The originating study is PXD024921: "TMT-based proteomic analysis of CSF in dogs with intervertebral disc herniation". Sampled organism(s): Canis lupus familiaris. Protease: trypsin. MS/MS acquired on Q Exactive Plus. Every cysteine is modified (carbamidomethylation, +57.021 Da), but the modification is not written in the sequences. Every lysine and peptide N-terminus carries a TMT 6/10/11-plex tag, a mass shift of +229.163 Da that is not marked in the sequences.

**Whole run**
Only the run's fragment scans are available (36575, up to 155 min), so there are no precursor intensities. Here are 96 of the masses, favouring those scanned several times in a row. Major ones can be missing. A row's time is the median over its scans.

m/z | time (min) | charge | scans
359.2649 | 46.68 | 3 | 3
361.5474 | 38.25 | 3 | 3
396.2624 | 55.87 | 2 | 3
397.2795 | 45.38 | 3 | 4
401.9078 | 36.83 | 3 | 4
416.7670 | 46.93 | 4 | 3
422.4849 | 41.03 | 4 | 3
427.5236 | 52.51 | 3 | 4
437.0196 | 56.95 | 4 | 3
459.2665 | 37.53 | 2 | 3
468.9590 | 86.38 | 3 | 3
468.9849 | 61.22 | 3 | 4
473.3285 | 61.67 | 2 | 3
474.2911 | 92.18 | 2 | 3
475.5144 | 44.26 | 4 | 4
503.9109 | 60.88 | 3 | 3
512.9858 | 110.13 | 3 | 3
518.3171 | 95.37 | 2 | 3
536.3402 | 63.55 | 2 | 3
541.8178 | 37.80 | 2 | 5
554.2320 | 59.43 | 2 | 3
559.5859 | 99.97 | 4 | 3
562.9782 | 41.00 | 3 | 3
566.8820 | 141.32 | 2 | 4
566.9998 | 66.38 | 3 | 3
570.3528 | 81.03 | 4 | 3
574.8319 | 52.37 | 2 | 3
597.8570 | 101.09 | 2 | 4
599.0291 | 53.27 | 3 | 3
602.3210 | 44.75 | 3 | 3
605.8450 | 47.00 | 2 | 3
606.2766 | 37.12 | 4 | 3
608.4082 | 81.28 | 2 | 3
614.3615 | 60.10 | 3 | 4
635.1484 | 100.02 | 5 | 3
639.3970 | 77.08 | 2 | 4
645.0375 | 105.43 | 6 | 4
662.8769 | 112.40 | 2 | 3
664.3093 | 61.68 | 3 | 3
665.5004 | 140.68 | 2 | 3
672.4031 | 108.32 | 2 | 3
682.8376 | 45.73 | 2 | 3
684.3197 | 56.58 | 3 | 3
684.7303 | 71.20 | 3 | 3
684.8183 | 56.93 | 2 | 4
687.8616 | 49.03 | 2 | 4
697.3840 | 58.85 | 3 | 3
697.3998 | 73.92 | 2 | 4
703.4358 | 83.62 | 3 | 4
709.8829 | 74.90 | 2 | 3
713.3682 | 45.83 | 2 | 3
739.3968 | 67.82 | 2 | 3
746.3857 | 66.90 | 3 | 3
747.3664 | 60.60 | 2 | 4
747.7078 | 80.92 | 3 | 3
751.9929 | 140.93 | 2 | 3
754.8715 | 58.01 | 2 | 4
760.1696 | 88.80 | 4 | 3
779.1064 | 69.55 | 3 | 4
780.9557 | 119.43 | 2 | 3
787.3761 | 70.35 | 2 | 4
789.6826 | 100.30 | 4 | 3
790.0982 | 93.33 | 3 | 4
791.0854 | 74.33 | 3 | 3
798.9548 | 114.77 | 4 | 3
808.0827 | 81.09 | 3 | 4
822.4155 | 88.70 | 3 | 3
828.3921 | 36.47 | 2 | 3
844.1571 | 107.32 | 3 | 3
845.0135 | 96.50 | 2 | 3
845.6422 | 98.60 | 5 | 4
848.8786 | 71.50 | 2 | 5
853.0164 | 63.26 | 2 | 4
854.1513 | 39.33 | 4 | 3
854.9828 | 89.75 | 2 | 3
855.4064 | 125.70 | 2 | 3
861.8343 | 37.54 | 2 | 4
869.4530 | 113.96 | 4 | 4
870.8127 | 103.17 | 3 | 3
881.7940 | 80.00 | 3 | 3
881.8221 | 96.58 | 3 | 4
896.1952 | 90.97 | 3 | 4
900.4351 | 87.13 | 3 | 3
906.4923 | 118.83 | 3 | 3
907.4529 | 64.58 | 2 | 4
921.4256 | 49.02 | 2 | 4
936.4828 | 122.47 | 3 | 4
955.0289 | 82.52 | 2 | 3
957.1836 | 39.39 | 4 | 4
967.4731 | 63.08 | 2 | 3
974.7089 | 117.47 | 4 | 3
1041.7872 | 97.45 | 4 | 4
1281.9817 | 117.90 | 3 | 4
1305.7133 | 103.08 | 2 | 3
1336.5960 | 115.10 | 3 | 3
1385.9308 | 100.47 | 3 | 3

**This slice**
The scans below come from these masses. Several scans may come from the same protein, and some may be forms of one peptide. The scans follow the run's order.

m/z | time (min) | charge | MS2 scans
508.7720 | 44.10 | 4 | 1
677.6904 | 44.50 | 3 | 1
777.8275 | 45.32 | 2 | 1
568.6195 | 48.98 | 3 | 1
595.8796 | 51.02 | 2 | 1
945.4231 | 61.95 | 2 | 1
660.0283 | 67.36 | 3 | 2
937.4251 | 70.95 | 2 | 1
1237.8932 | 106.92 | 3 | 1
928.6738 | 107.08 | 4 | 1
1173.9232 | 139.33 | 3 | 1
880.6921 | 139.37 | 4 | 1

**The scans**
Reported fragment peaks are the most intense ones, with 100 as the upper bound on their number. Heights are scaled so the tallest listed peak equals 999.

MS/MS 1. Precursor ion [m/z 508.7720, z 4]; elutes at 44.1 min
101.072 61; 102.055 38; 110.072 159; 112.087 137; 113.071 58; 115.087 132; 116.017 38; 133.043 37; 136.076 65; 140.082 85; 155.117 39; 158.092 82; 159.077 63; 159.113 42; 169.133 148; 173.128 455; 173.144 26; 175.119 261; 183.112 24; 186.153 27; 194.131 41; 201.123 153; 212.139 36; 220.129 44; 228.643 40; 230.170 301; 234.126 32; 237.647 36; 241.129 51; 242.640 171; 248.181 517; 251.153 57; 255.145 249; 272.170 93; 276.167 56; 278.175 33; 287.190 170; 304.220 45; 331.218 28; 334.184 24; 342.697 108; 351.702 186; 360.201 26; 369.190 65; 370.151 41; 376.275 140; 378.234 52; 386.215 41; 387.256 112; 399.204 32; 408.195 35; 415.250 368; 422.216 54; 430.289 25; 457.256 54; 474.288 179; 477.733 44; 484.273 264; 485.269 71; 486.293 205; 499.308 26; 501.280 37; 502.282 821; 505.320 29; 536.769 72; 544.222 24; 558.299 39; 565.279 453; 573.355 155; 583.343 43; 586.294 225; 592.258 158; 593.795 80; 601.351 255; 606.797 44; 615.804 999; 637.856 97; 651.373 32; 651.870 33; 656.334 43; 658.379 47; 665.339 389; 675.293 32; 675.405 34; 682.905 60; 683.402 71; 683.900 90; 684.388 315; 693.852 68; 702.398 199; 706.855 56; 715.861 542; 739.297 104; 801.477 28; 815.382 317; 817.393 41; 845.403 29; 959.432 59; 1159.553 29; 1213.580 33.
Sequence: GQSVTVTGTRPCTANPR via the M+1 peak
ID confidence: secure, 99%
Source protein: Complement component C7 (C7, A0A8P0T2K7)
What each peak is: Q immonium (101.07) | R-NH3 immonium (112.09) | C(cam) immonium (133.04) | y1-NH3+ (158.09) | int. TG (159.08) | int. VT-CO (173.13) | y1+ (175.12) | int. VT-H2O (183.11) | int. VT (201.12) | whole tag (230.17) | y2-NH3+ (255.15) | y2+ (272.17) | b1+ (287.19) | y3-NH3+ (369.19) | y3+ (386.22) | a2+ (387.26) | y7++ (408.20) | b2+ (415.25) | y4+ (457.26) | a3+ (474.29) | y8-NH3++ (477.73) | b3-H2O+ (484.27) | b3+ (502.28) | y9++ (536.77) | int. PCTAN (544.22) | y5+ (558.30) | y10++ (565.28) | a4+ (573.36) | b4-H2O+ (583.34) | b4+ (601.35) | y11-H2O++ (606.80) | y11++ (615.80) | y12-H2O++ (656.33) | y12++ (665.34) | b5-H2O+ (684.39) | b5+ (702.40) | y13-H2O++ (706.86) | y13++ (715.86) | y7+ (815.38) | y11-NH3+ (1213.58)

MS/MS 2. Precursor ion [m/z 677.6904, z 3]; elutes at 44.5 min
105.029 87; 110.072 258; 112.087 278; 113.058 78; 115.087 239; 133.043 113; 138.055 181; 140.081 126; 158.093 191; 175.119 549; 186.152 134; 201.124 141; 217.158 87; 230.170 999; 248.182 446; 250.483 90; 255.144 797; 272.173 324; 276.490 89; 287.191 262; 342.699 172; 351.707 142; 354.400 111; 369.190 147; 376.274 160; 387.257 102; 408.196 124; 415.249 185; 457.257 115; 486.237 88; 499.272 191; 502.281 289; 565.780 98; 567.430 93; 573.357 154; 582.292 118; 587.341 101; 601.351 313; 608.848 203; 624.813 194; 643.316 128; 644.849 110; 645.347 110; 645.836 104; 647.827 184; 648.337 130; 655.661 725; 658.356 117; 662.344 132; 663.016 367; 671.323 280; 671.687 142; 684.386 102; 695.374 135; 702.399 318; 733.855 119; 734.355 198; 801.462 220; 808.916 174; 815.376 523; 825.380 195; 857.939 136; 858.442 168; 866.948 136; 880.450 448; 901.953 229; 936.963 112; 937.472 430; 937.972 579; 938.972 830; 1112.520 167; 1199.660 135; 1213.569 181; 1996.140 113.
Sequence: GQSVTVTGTRPCTANPR
ID confidence: secure, 99%
Source protein: Complement component C7 (C7, A0A8P0T2K7)
What each peak is: R-NH3 immonium (112.09) | C(cam) immonium (133.04) | y1-NH3+ (158.09) | y1+ (175.12) | whole tag (230.17) | y2-NH3+ (255.14) | y2+ (272.17) | b1+ (287.19) | y3-NH3+ (369.19) | a2+ (387.26) | y7++ (408.20) | b2+ (415.25) | y4+ (457.26) | y8++ (486.24) | b3+ (502.28) | a4+ (573.36) | b4+ (601.35) | b10++ (608.85) | precursor-H2O+++ (671.69) | b5-H2O+ (684.39) | b5+ (702.40) | b6+ (801.46) | y15++ (808.92) | y7+ (815.38) | b15++ (880.45) | y10-NH3+ (1112.52) | b10-NH3+ (1199.66) | y11-NH3+ (1213.57)

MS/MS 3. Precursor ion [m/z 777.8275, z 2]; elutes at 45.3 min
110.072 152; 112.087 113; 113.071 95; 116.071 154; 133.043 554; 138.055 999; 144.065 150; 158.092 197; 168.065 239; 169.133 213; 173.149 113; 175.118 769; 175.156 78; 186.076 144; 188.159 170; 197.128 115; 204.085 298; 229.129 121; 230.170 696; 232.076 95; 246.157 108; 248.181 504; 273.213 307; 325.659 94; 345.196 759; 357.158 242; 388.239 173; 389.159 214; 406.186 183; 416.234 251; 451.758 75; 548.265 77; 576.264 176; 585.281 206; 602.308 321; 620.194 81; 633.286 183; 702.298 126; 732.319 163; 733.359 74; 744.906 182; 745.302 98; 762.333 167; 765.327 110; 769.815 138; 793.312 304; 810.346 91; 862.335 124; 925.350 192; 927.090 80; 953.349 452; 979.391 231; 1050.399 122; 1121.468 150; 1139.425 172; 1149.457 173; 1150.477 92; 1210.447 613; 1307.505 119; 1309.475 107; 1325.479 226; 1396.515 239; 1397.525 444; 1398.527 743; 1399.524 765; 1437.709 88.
Sequence: DACGCCPVCAR
ID confidence: secure, 99%
Source protein: Insulin-like growth factor-binding protein 7 (IGFBP7, A0A8I3P1V2)
What each peak is: R-NH3 immonium (112.09) | C(cam) immonium (133.04) | y1-NH3+ (158.09) | y1+ (175.12) | y2-NH3+ (229.13) | whole tag (230.17) | y2+ (246.16) | b1+ (345.20) | int. CPV (357.16) | a2+ (388.24) | y3-NH3+ (389.16) | y3+ (406.19) | b2+ (416.23) | a3+ (548.27) | b3+ (576.26) | y5-NH3+ (585.28) | y5+ (602.31) | b4+ (633.29) | y6-NH3+ (745.30) | y6+ (762.33) | b5+ (793.31) | a6+ (925.35) | b6+ (953.35) | y8+ (979.39) | b7+ (1050.40) | a8+ (1121.47) | y9+ (1139.43) | b8+ (1149.46) | y10+ (1210.45)

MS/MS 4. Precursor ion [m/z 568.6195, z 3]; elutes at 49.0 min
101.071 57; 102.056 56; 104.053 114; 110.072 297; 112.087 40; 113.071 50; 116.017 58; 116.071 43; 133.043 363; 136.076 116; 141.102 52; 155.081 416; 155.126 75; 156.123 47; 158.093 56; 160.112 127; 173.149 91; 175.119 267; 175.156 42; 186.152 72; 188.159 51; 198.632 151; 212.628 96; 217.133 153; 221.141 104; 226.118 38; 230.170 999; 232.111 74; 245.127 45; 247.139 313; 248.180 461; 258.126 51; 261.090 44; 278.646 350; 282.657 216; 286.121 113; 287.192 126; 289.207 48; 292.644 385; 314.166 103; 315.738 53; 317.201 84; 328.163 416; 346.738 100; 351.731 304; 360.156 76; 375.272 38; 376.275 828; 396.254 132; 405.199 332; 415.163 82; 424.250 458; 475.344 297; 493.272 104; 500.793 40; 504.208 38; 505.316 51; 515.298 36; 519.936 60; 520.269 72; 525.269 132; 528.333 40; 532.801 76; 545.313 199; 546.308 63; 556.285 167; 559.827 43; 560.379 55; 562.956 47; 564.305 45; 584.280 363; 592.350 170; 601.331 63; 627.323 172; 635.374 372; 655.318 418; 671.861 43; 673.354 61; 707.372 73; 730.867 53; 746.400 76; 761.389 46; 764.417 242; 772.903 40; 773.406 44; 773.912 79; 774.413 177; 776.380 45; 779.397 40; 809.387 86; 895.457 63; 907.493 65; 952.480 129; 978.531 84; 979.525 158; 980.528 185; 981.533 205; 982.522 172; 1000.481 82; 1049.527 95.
Sequence: GHCAPGMECVK
ID confidence: secure, 99%
Source protein: Insulin-like growth factor-binding protein 7 (IGFBP7, A0A8I3P1V2)
What each peak is: E immonium (102.06) | M immonium (104.05) | H immonium (110.07) | C(cam) immonium (133.04) | b2++ (212.63) | int. APG (226.12) | whole tag (230.17) | int. PGM (286.12) | b1+ (287.19) | b3++ (292.64) | b4++ (328.16) | y1+ (376.28) | a2+ (396.25) | b6++ (405.20) | int. PGME (415.16) | b2+ (424.25) | y2+ (475.34) | y7++ (525.27) | a3+ (556.29) | b3+ (584.28) | a4+ (627.32) | y3+ (635.37) | b4+ (655.32) | y4-H2O+ (746.40) | y4+ (764.42) | b6+ (809.39) | y5+ (895.46) | y6+ (952.48) | y7+ (1049.53)

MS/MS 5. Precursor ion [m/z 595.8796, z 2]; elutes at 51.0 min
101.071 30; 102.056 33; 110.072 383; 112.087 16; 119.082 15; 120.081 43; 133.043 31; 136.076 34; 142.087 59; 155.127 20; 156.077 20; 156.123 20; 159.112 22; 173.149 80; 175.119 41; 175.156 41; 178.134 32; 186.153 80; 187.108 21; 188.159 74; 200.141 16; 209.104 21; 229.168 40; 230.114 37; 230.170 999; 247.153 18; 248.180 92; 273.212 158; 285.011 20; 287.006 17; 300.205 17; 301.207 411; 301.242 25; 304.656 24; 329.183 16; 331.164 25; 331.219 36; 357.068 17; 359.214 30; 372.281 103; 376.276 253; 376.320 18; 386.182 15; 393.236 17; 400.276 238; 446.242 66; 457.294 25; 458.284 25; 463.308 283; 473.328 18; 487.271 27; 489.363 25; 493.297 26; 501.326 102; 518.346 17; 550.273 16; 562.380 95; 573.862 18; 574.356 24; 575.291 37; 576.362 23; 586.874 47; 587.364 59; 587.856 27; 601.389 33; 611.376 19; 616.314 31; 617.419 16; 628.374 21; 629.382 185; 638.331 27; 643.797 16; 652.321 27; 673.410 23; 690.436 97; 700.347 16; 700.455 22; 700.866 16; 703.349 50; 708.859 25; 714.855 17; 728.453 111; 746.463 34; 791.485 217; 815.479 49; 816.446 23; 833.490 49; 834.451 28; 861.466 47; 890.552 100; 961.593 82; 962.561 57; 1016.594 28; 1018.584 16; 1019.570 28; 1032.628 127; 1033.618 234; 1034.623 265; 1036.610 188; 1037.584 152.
Sequence: AVTQVSK
ID confidence: secure, 99%
Source protein: Insulin-like growth factor-binding protein 7 (IGFBP7, A0A8I3P1V2)
What each peak is: Q immonium (101.07) | whole tag (230.17) | a1+ (273.21) | b1+ (301.21) | int. VTQ (329.18) | a2+ (372.28) | y1+ (376.28) | b2+ (400.28) | y2+ (463.31) | a3+ (473.33) | b3+ (501.33) | y3+ (562.38) | precursor-H2O++ (586.87) | precursor-NH3++ (587.36) | a4+ (601.39) | b4-H2O+ (611.38) | b4+ (629.38) | y4-NH3+ (673.41) | y4+ (690.44) | a5+ (700.46) | b5+ (728.45) | y5+ (791.49) | b6+ (815.48) | y6+ (890.55)

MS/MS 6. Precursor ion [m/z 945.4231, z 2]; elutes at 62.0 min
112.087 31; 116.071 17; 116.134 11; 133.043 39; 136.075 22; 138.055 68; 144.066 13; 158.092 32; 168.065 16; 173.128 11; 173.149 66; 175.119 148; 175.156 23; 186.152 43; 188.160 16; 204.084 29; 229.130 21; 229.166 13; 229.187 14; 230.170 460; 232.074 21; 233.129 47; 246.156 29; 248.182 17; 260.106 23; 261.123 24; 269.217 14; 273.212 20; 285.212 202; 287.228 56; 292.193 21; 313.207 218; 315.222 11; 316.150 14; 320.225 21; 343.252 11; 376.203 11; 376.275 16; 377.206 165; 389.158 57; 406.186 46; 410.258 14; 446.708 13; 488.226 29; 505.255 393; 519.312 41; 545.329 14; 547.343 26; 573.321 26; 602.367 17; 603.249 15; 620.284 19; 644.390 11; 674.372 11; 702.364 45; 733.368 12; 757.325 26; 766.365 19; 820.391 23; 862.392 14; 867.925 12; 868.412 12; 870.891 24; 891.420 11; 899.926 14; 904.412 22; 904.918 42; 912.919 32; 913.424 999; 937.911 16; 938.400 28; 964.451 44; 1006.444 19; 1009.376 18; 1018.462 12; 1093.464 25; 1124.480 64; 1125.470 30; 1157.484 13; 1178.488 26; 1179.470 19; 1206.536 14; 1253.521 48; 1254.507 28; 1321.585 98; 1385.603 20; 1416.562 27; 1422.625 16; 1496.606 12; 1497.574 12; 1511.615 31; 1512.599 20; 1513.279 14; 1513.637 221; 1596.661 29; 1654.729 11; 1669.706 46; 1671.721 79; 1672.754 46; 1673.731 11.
Sequence: M[+15.9949]PYECGSSLDVCAR
ID confidence: secure, 99%
Source protein: Complement component C7 (C7, A0A8P0T2K7)
What each peak is: R-NH3 immonium (112.09) | C(cam) immonium (133.04) | Y immonium (136.08) | y1-NH3+ (158.09) | y1+ (175.12) | y2-NH3+ (229.13) | whole tag (230.17) | y2+ (246.16) | int. SLD (316.15) | b1+ (377.21) | y3-NH3+ (389.16) | y3+ (406.19) | b2-CH4SO+ (410.26) | y4-NH3+ (488.23) | y4+ (505.26) | b3-CH4SO+ (573.32) | y5-NH3+ (603.25) | y5+ (620.28) | b4-CH4SO+ (702.36) | y6+ (733.37) | y13++ (757.33) | b4+ (766.37) | y7+ (820.39) | b5-CH4SO+ (862.39) | precursor-CH4SO++ (913.42) | y9+ (964.45) | b7-CH4SO+ (1006.44) | y10+ (1124.48) | b8+ (1157.48) | y11+ (1253.52) | b10-CH4SO+ (1321.59) | b10+ (1385.60) | y13-NH3+ (1496.61) | y13+ (1513.64)

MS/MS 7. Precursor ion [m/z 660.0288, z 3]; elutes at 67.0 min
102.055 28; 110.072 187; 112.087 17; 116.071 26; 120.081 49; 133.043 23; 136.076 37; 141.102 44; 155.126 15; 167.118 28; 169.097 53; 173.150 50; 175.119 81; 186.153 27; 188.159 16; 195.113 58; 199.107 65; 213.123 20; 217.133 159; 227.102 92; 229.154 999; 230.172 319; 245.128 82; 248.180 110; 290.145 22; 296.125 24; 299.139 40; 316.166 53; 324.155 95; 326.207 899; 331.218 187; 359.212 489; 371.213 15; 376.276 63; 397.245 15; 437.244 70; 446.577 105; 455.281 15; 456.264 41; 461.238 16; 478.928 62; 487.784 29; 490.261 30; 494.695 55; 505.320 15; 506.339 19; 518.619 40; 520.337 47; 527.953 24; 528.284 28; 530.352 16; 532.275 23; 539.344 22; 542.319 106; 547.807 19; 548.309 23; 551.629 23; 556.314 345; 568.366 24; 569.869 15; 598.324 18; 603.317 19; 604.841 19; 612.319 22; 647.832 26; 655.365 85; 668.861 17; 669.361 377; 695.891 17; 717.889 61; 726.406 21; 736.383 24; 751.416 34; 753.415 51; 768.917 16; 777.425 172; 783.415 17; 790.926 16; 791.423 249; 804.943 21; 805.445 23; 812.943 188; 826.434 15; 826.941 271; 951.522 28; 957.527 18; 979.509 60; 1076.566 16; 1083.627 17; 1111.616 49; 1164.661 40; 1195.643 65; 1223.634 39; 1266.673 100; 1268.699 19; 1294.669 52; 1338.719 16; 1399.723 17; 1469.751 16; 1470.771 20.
Sequence: EPPPRPAHPEPFAPPL
ID confidence: secure, 99%
Source protein: Complement component C7 (C7, A0A8P0T2K7)
What each peak is: E immonium (102.06) | H immonium (110.07) | R-NH3 immonium (112.09) | F immonium (120.08) | int. PA-CO (141.10) | int. PP-CO (167.12) | int. PA (169.10) | int. PP (195.11) | int. PE-CO (199.11) | int. PF-CO (217.13) | int. PE (227.10) | y2+ (229.15) | whole tag (230.17) | int. PF (245.13) | int. PFA (316.17) | int. PEP (324.16) | y3+ (326.21) | a1+ (331.22) | b1+ (359.21) | y4+ (397.25) | b2+ (456.26) | b7++ (487.78) | b8++ (556.31) | b9++ (604.84) | b10++ (669.36) | b11++ (717.89) | b12++ (791.42) | b13++ (826.94) | b7-NH3+ (957.53) | a8+ (1083.63) | b8+ (1111.62)

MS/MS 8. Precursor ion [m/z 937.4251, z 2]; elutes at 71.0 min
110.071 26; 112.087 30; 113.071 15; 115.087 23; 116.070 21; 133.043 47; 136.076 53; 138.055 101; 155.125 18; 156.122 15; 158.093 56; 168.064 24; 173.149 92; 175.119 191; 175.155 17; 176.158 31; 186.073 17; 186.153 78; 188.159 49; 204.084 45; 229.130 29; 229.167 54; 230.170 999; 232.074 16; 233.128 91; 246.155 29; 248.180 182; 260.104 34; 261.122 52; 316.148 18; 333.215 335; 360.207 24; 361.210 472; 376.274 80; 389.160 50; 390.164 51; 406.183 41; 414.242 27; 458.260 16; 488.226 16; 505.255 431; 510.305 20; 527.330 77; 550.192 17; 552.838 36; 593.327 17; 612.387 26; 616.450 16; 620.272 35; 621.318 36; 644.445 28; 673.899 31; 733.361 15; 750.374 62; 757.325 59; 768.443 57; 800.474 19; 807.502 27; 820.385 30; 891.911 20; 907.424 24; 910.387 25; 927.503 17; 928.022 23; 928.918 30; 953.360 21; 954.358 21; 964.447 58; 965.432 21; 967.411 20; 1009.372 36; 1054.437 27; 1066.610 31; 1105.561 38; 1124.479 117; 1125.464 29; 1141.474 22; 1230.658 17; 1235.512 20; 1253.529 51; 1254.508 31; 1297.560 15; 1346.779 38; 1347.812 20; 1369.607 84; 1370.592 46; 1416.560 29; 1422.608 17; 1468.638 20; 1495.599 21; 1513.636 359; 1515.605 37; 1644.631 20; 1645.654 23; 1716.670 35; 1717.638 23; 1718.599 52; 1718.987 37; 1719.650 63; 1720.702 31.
Compared with scan 6, the neutral mass is about 16.00 Da lighter. Shared peaks include that scan's y5+, y6+, y7+, y9+, y10+, y11+, y13+ and y13++. Moved by the same mass: that scan's b1+ to 361.21, b4+ to 750.37, b8+ to 1141.47, b10+ to 1369.61.
Sequence: MPYECGSSLDVCAR
ID confidence: secure, 99%
Source protein: Complement component C7 (C7, A0A8P0T2K7)
What each peak is: R-NH3 immonium (112.09) | C(cam) immonium (133.04) | Y immonium (136.08) | y1-NH3+ (158.09) | y1+ (175.12) | y2-NH3+ (229.13) | whole tag (230.17) | int. CA (232.07) | int. PY-CO (233.13) | y2+ (246.16) | int. VC (260.10) | int. PY (261.12) | int. SLD (316.15) | a1+ (333.22) | b1+ (361.21) | y3-NH3+ (389.16) | int. PYE (390.16) | y3+ (406.18) | b2+ (458.26) | y4-NH3+ (488.23) | y4+ (505.26) | int. PYEC (550.19) | a3+ (593.33) | y5+ (620.27) | b3+ (621.32) | y6+ (733.36) | b4+ (750.37) | y13++ (757.33) | y7+ (820.39) | y8+ (907.42) | b5+ (910.39) | precursor-NH3++ (928.92) | y9+ (964.45) | b6+ (967.41) | b7+ (1054.44) | y10+ (1124.48) | b8+ (1141.47) | y11-H2O+ (1235.51) | y11+ (1253.53) | b10+ (1369.61) | y12+ (1416.56) | b11+ (1468.64) | y13-H2O+ (1495.60) | y13+ (1513.64)

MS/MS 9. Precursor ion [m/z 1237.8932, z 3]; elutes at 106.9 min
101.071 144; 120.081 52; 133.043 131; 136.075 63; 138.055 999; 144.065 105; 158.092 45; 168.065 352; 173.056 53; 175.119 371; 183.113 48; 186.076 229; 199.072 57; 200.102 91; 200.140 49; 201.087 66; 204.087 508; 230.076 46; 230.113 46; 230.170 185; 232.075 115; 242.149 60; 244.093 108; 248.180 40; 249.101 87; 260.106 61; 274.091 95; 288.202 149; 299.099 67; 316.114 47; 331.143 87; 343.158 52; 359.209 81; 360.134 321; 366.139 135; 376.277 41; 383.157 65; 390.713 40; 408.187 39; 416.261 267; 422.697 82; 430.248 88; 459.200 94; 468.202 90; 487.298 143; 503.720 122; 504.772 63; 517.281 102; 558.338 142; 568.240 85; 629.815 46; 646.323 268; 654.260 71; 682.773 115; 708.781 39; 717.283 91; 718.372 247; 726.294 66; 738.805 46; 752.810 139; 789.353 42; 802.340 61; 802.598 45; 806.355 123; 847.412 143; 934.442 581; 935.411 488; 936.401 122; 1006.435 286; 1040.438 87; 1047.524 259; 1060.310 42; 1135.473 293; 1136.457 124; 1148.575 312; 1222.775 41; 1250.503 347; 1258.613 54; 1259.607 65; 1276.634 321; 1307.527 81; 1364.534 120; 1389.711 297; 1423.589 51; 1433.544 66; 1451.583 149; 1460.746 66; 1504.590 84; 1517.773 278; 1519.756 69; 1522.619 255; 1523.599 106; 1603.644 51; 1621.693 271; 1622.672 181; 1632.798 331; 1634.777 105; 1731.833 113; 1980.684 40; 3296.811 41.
Sequence: EASECEAEDGGSAVCAQVDGALQTLSECAAGALR
ID confidence: secure, 99%
Source protein: Complement component C7 (C7, A0A8P0T2K7)
What each peak is: Q immonium (101.07) | C(cam) immonium (133.04) | y1-NH3+ (158.09) | int. DG (173.06) | y1+ (175.12) | int. AQ (200.10) | int. EA (201.09) | int. DGG (230.08) | int. QT (230.11) | whole tag (230.17) | int. CA (232.08) | int. LQ (242.15) | int. DGA (244.09) | int. VC (260.11) | y2+ (288.20) | int. AED (316.11) | int. AVC (331.14) | int. QVD (343.16) | b1+ (359.21) | int. CAQ (360.13) | y4+ (416.26) | b2+ (430.25) | int. VCAQ (459.20) | y5+ (487.30) | b3+ (517.28) | y6+ (558.34) | y12-H2O++ (629.82) | b4+ (646.32) | y7+ (718.37) | b5+ (806.36) | y8+ (847.41) | y9+ (934.44) | b6+ (935.41) | b7+ (1006.44) | y10+ (1047.52) | b8+ (1135.47) | y11+ (1148.58) | b9+ (1250.50) | y12-H2O+ (1258.61) | y12-NH3+ (1259.61) | y12+ (1276.63) | b10+ (1307.53) | b11+ (1364.53) | y13+ (1389.71) | a12+ (1423.59) | b12+ (1451.58) | y14+ (1460.75) | b13-H2O+ (1504.59) | y15+ (1517.77) | b13+ (1522.62) | b14+ (1621.69) | y16+ (1632.80)

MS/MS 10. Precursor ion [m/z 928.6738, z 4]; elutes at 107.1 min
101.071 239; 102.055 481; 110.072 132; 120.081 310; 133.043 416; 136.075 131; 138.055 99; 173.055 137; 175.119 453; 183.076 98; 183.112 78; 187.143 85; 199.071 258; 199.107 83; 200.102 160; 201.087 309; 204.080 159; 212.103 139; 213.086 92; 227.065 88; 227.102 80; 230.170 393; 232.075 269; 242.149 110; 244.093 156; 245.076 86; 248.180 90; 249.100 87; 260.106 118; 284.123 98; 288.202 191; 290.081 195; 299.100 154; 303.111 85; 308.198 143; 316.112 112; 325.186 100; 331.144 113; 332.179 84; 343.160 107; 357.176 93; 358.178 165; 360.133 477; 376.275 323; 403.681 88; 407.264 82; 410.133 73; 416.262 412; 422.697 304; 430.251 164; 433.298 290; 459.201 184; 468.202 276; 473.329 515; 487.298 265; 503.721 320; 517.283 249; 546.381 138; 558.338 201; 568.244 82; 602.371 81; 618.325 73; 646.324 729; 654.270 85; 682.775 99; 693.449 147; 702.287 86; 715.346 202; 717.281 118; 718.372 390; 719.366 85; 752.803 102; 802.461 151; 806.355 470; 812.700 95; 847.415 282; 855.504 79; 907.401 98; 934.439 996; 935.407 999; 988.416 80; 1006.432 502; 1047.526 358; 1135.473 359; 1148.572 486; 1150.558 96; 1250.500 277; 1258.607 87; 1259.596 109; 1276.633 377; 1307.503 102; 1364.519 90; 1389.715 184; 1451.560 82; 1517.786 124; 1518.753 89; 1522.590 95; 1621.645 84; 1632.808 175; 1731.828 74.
Same neutral mass as scan 9, in a different charge state and at about the same time. Shared peaks include that scan's y8+, y9+, y10+, y11+, y12+, y13+, y15+ and y16+.
Sequence: EASECEAEDGGSAVCAQVDGALQTLSECAAGALR
ID confidence: secure, 99%
Source protein: Complement component C7 (C7, A0A8P0T2K7)
What each peak is: Q immonium (101.07) | E immonium (102.06) | C(cam) immonium (133.04) | int. DG (173.06) | y1+ (175.12) | int. EA-H2O (183.08) | int. AQ (200.10) | int. EA (201.09) | int. CA-CO (204.08) | int. ED-H2O (227.07) | whole tag (230.17) | int. CA (232.08) | int. LQ (242.15) | int. DGA (244.09) | int. ED (245.08) | int. VC (260.11) | y2+ (288.20) | int. EC (290.08) | int. CAA (303.11) | int. AED (316.11) | int. AVC (331.14) | int. QVD (343.16) | int. DGAL (357.18) | int. CAQ (360.13) | y4+ (416.26) | b2+ (430.25) | int. VCAQ (459.20) | y5+ (487.30) | b3+ (517.28) | y6+ (558.34) | a4+ (618.33) | b4+ (646.32) | y7+ (718.37) | b5+ (806.36) | y8+ (847.42) | a6+ (907.40) | y9+ (934.44) | b6+ (935.41) | b7-H2O+ (988.42) | b7+ (1006.43) | y10+ (1047.53) | b8+ (1135.47) | y11+ (1148.57) | b9+ (1250.50) | y12-H2O+ (1258.61) | y12-NH3+ (1259.60) | y12+ (1276.63) | b10+ (1307.50) | y13+ (1389.72) | b12+ (1451.56) | y15+ (1517.79) | b13+ (1522.59) | y16+ (1632.81)

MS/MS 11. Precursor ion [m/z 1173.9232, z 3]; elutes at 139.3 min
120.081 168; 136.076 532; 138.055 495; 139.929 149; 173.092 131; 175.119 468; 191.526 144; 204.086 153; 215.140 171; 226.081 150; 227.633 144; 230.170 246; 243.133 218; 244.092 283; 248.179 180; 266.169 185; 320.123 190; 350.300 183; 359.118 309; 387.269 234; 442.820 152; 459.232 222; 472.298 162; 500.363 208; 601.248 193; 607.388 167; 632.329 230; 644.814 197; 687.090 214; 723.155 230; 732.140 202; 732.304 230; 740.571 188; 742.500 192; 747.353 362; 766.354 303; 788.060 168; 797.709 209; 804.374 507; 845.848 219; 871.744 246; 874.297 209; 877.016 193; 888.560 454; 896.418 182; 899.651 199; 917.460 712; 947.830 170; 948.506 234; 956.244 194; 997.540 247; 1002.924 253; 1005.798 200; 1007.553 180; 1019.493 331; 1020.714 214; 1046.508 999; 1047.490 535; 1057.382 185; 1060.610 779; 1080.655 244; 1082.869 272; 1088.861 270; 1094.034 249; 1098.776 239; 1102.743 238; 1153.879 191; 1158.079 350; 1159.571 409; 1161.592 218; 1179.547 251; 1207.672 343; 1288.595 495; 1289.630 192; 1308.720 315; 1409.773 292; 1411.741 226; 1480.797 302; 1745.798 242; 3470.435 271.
Sequence: ELCDGLELENEDVYMATTFGDFIQLLVR
ID confidence: probable, 90%
Source protein: 10-formyltetrahydrofolate dehydrogenase (A0A8C0MTK8)
What each peak is: F immonium (120.08) | Y immonium (136.08) | y1+ (175.12) | whole tag (230.17) | int. FGD (320.12) | int. NED (359.12) | y3+ (387.27) | b2+ (472.30) | y4+ (500.36) | b3+ (632.33) | b4+ (747.35) | b5+ (804.37) | y7+ (888.56) | b6+ (917.46) | b7+ (1046.51) | y9+ (1060.61) | b8+ (1159.57) | y10+ (1207.67) | y11+ (1308.72) | y12+ (1409.77) | y13+ (1480.80) | b13+ (1745.80)

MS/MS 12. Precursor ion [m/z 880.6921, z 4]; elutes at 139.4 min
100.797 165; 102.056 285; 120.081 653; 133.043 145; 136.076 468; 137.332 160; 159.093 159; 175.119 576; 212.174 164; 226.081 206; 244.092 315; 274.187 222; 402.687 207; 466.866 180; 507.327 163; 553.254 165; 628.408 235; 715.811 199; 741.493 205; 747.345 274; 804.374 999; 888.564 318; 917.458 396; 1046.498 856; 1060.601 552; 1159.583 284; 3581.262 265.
Same neutral mass as scan 11, at another charge and at about the same time. Recurring here: scan 11's b4+, b5+, b6+, b7+, b8+, y1+ and y7+.
Sequence: ELCDGLELENEDVYMATTFGDFIQLLVR
ID confidence: probable, 90%
Source protein: 10-formyltetrahydrofolate dehydrogenase (A0A8C0MTK8)
What each peak is: E immonium (102.06) | F immonium (120.08) | C(cam) immonium (133.04) | Y immonium (136.08) | y1+ (175.12) | int. EN-H2O (226.08) | int. EN (244.09) | y2+ (274.19) | y5+ (628.41) | y6+ (741.49) | b4+ (747.35) | b5+ (804.37) | y7+ (888.56) | b6+ (917.46) | b7+ (1046.50) | b8+ (1159.58)

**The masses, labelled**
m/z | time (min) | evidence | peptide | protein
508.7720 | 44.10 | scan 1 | GQSVTVTGTRPCTANPR via the M+1 peak | Complement component C7 (A0A8P0T2K7)
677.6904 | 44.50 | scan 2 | GQSVTVTGTRPCTANPR | Complement component C7 (A0A8P0T2K7)
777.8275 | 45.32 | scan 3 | DACGCCPVCAR | IGFBP7
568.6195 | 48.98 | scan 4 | GHCAPGMECVK | IGFBP7
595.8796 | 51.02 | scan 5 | AVTQVSK | IGFBP7
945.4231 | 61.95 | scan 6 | M[+15.9949]PYECGSSLDVCAR | Complement component C7 (A0A8P0T2K7)
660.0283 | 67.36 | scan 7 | EPPPRPAHPEPFAPPL | Complement component C7 (A0A8P0T2K7)
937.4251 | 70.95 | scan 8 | MPYECGSSLDVCAR | Complement component C7 (A0A8P0T2K7)
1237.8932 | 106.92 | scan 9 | EASECEAEDGGSAVCAQVDGALQTLSECAAGALR | Complement component C7 (A0A8P0T2K7)
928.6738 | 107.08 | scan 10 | EASECEAEDGGSAVCAQVDGALQTLSECAAGALR | Complement component C7 (A0A8P0T2K7)
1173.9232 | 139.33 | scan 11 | ELCDGLELENEDVYMATTFGDFIQLLVR | 10-formyltetrahydrofolate dehydrogenase (A0A8C0MTK8)
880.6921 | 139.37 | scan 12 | ELCDGLELENEDVYMATTFGDFIQLLVR | 10-formyltetrahydrofolate dehydrogenase (A0A8C0MTK8)

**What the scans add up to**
- Scans 1, 2, 6, 7, 8, 9 and 10: 4 peptides of Complement component C7 (C7, A0A8P0T2K7). These scans cover residues 718-731, 794-827 and 830-862 of its 863 residues.
- Scans 3, 4 and 5: 3 peptides of Insulin-like growth factor-binding protein 7 (IGFBP7, A0A8I3P1V2). These scans cover residues 55-65, 79-89 and 147-153 of its 304 residues.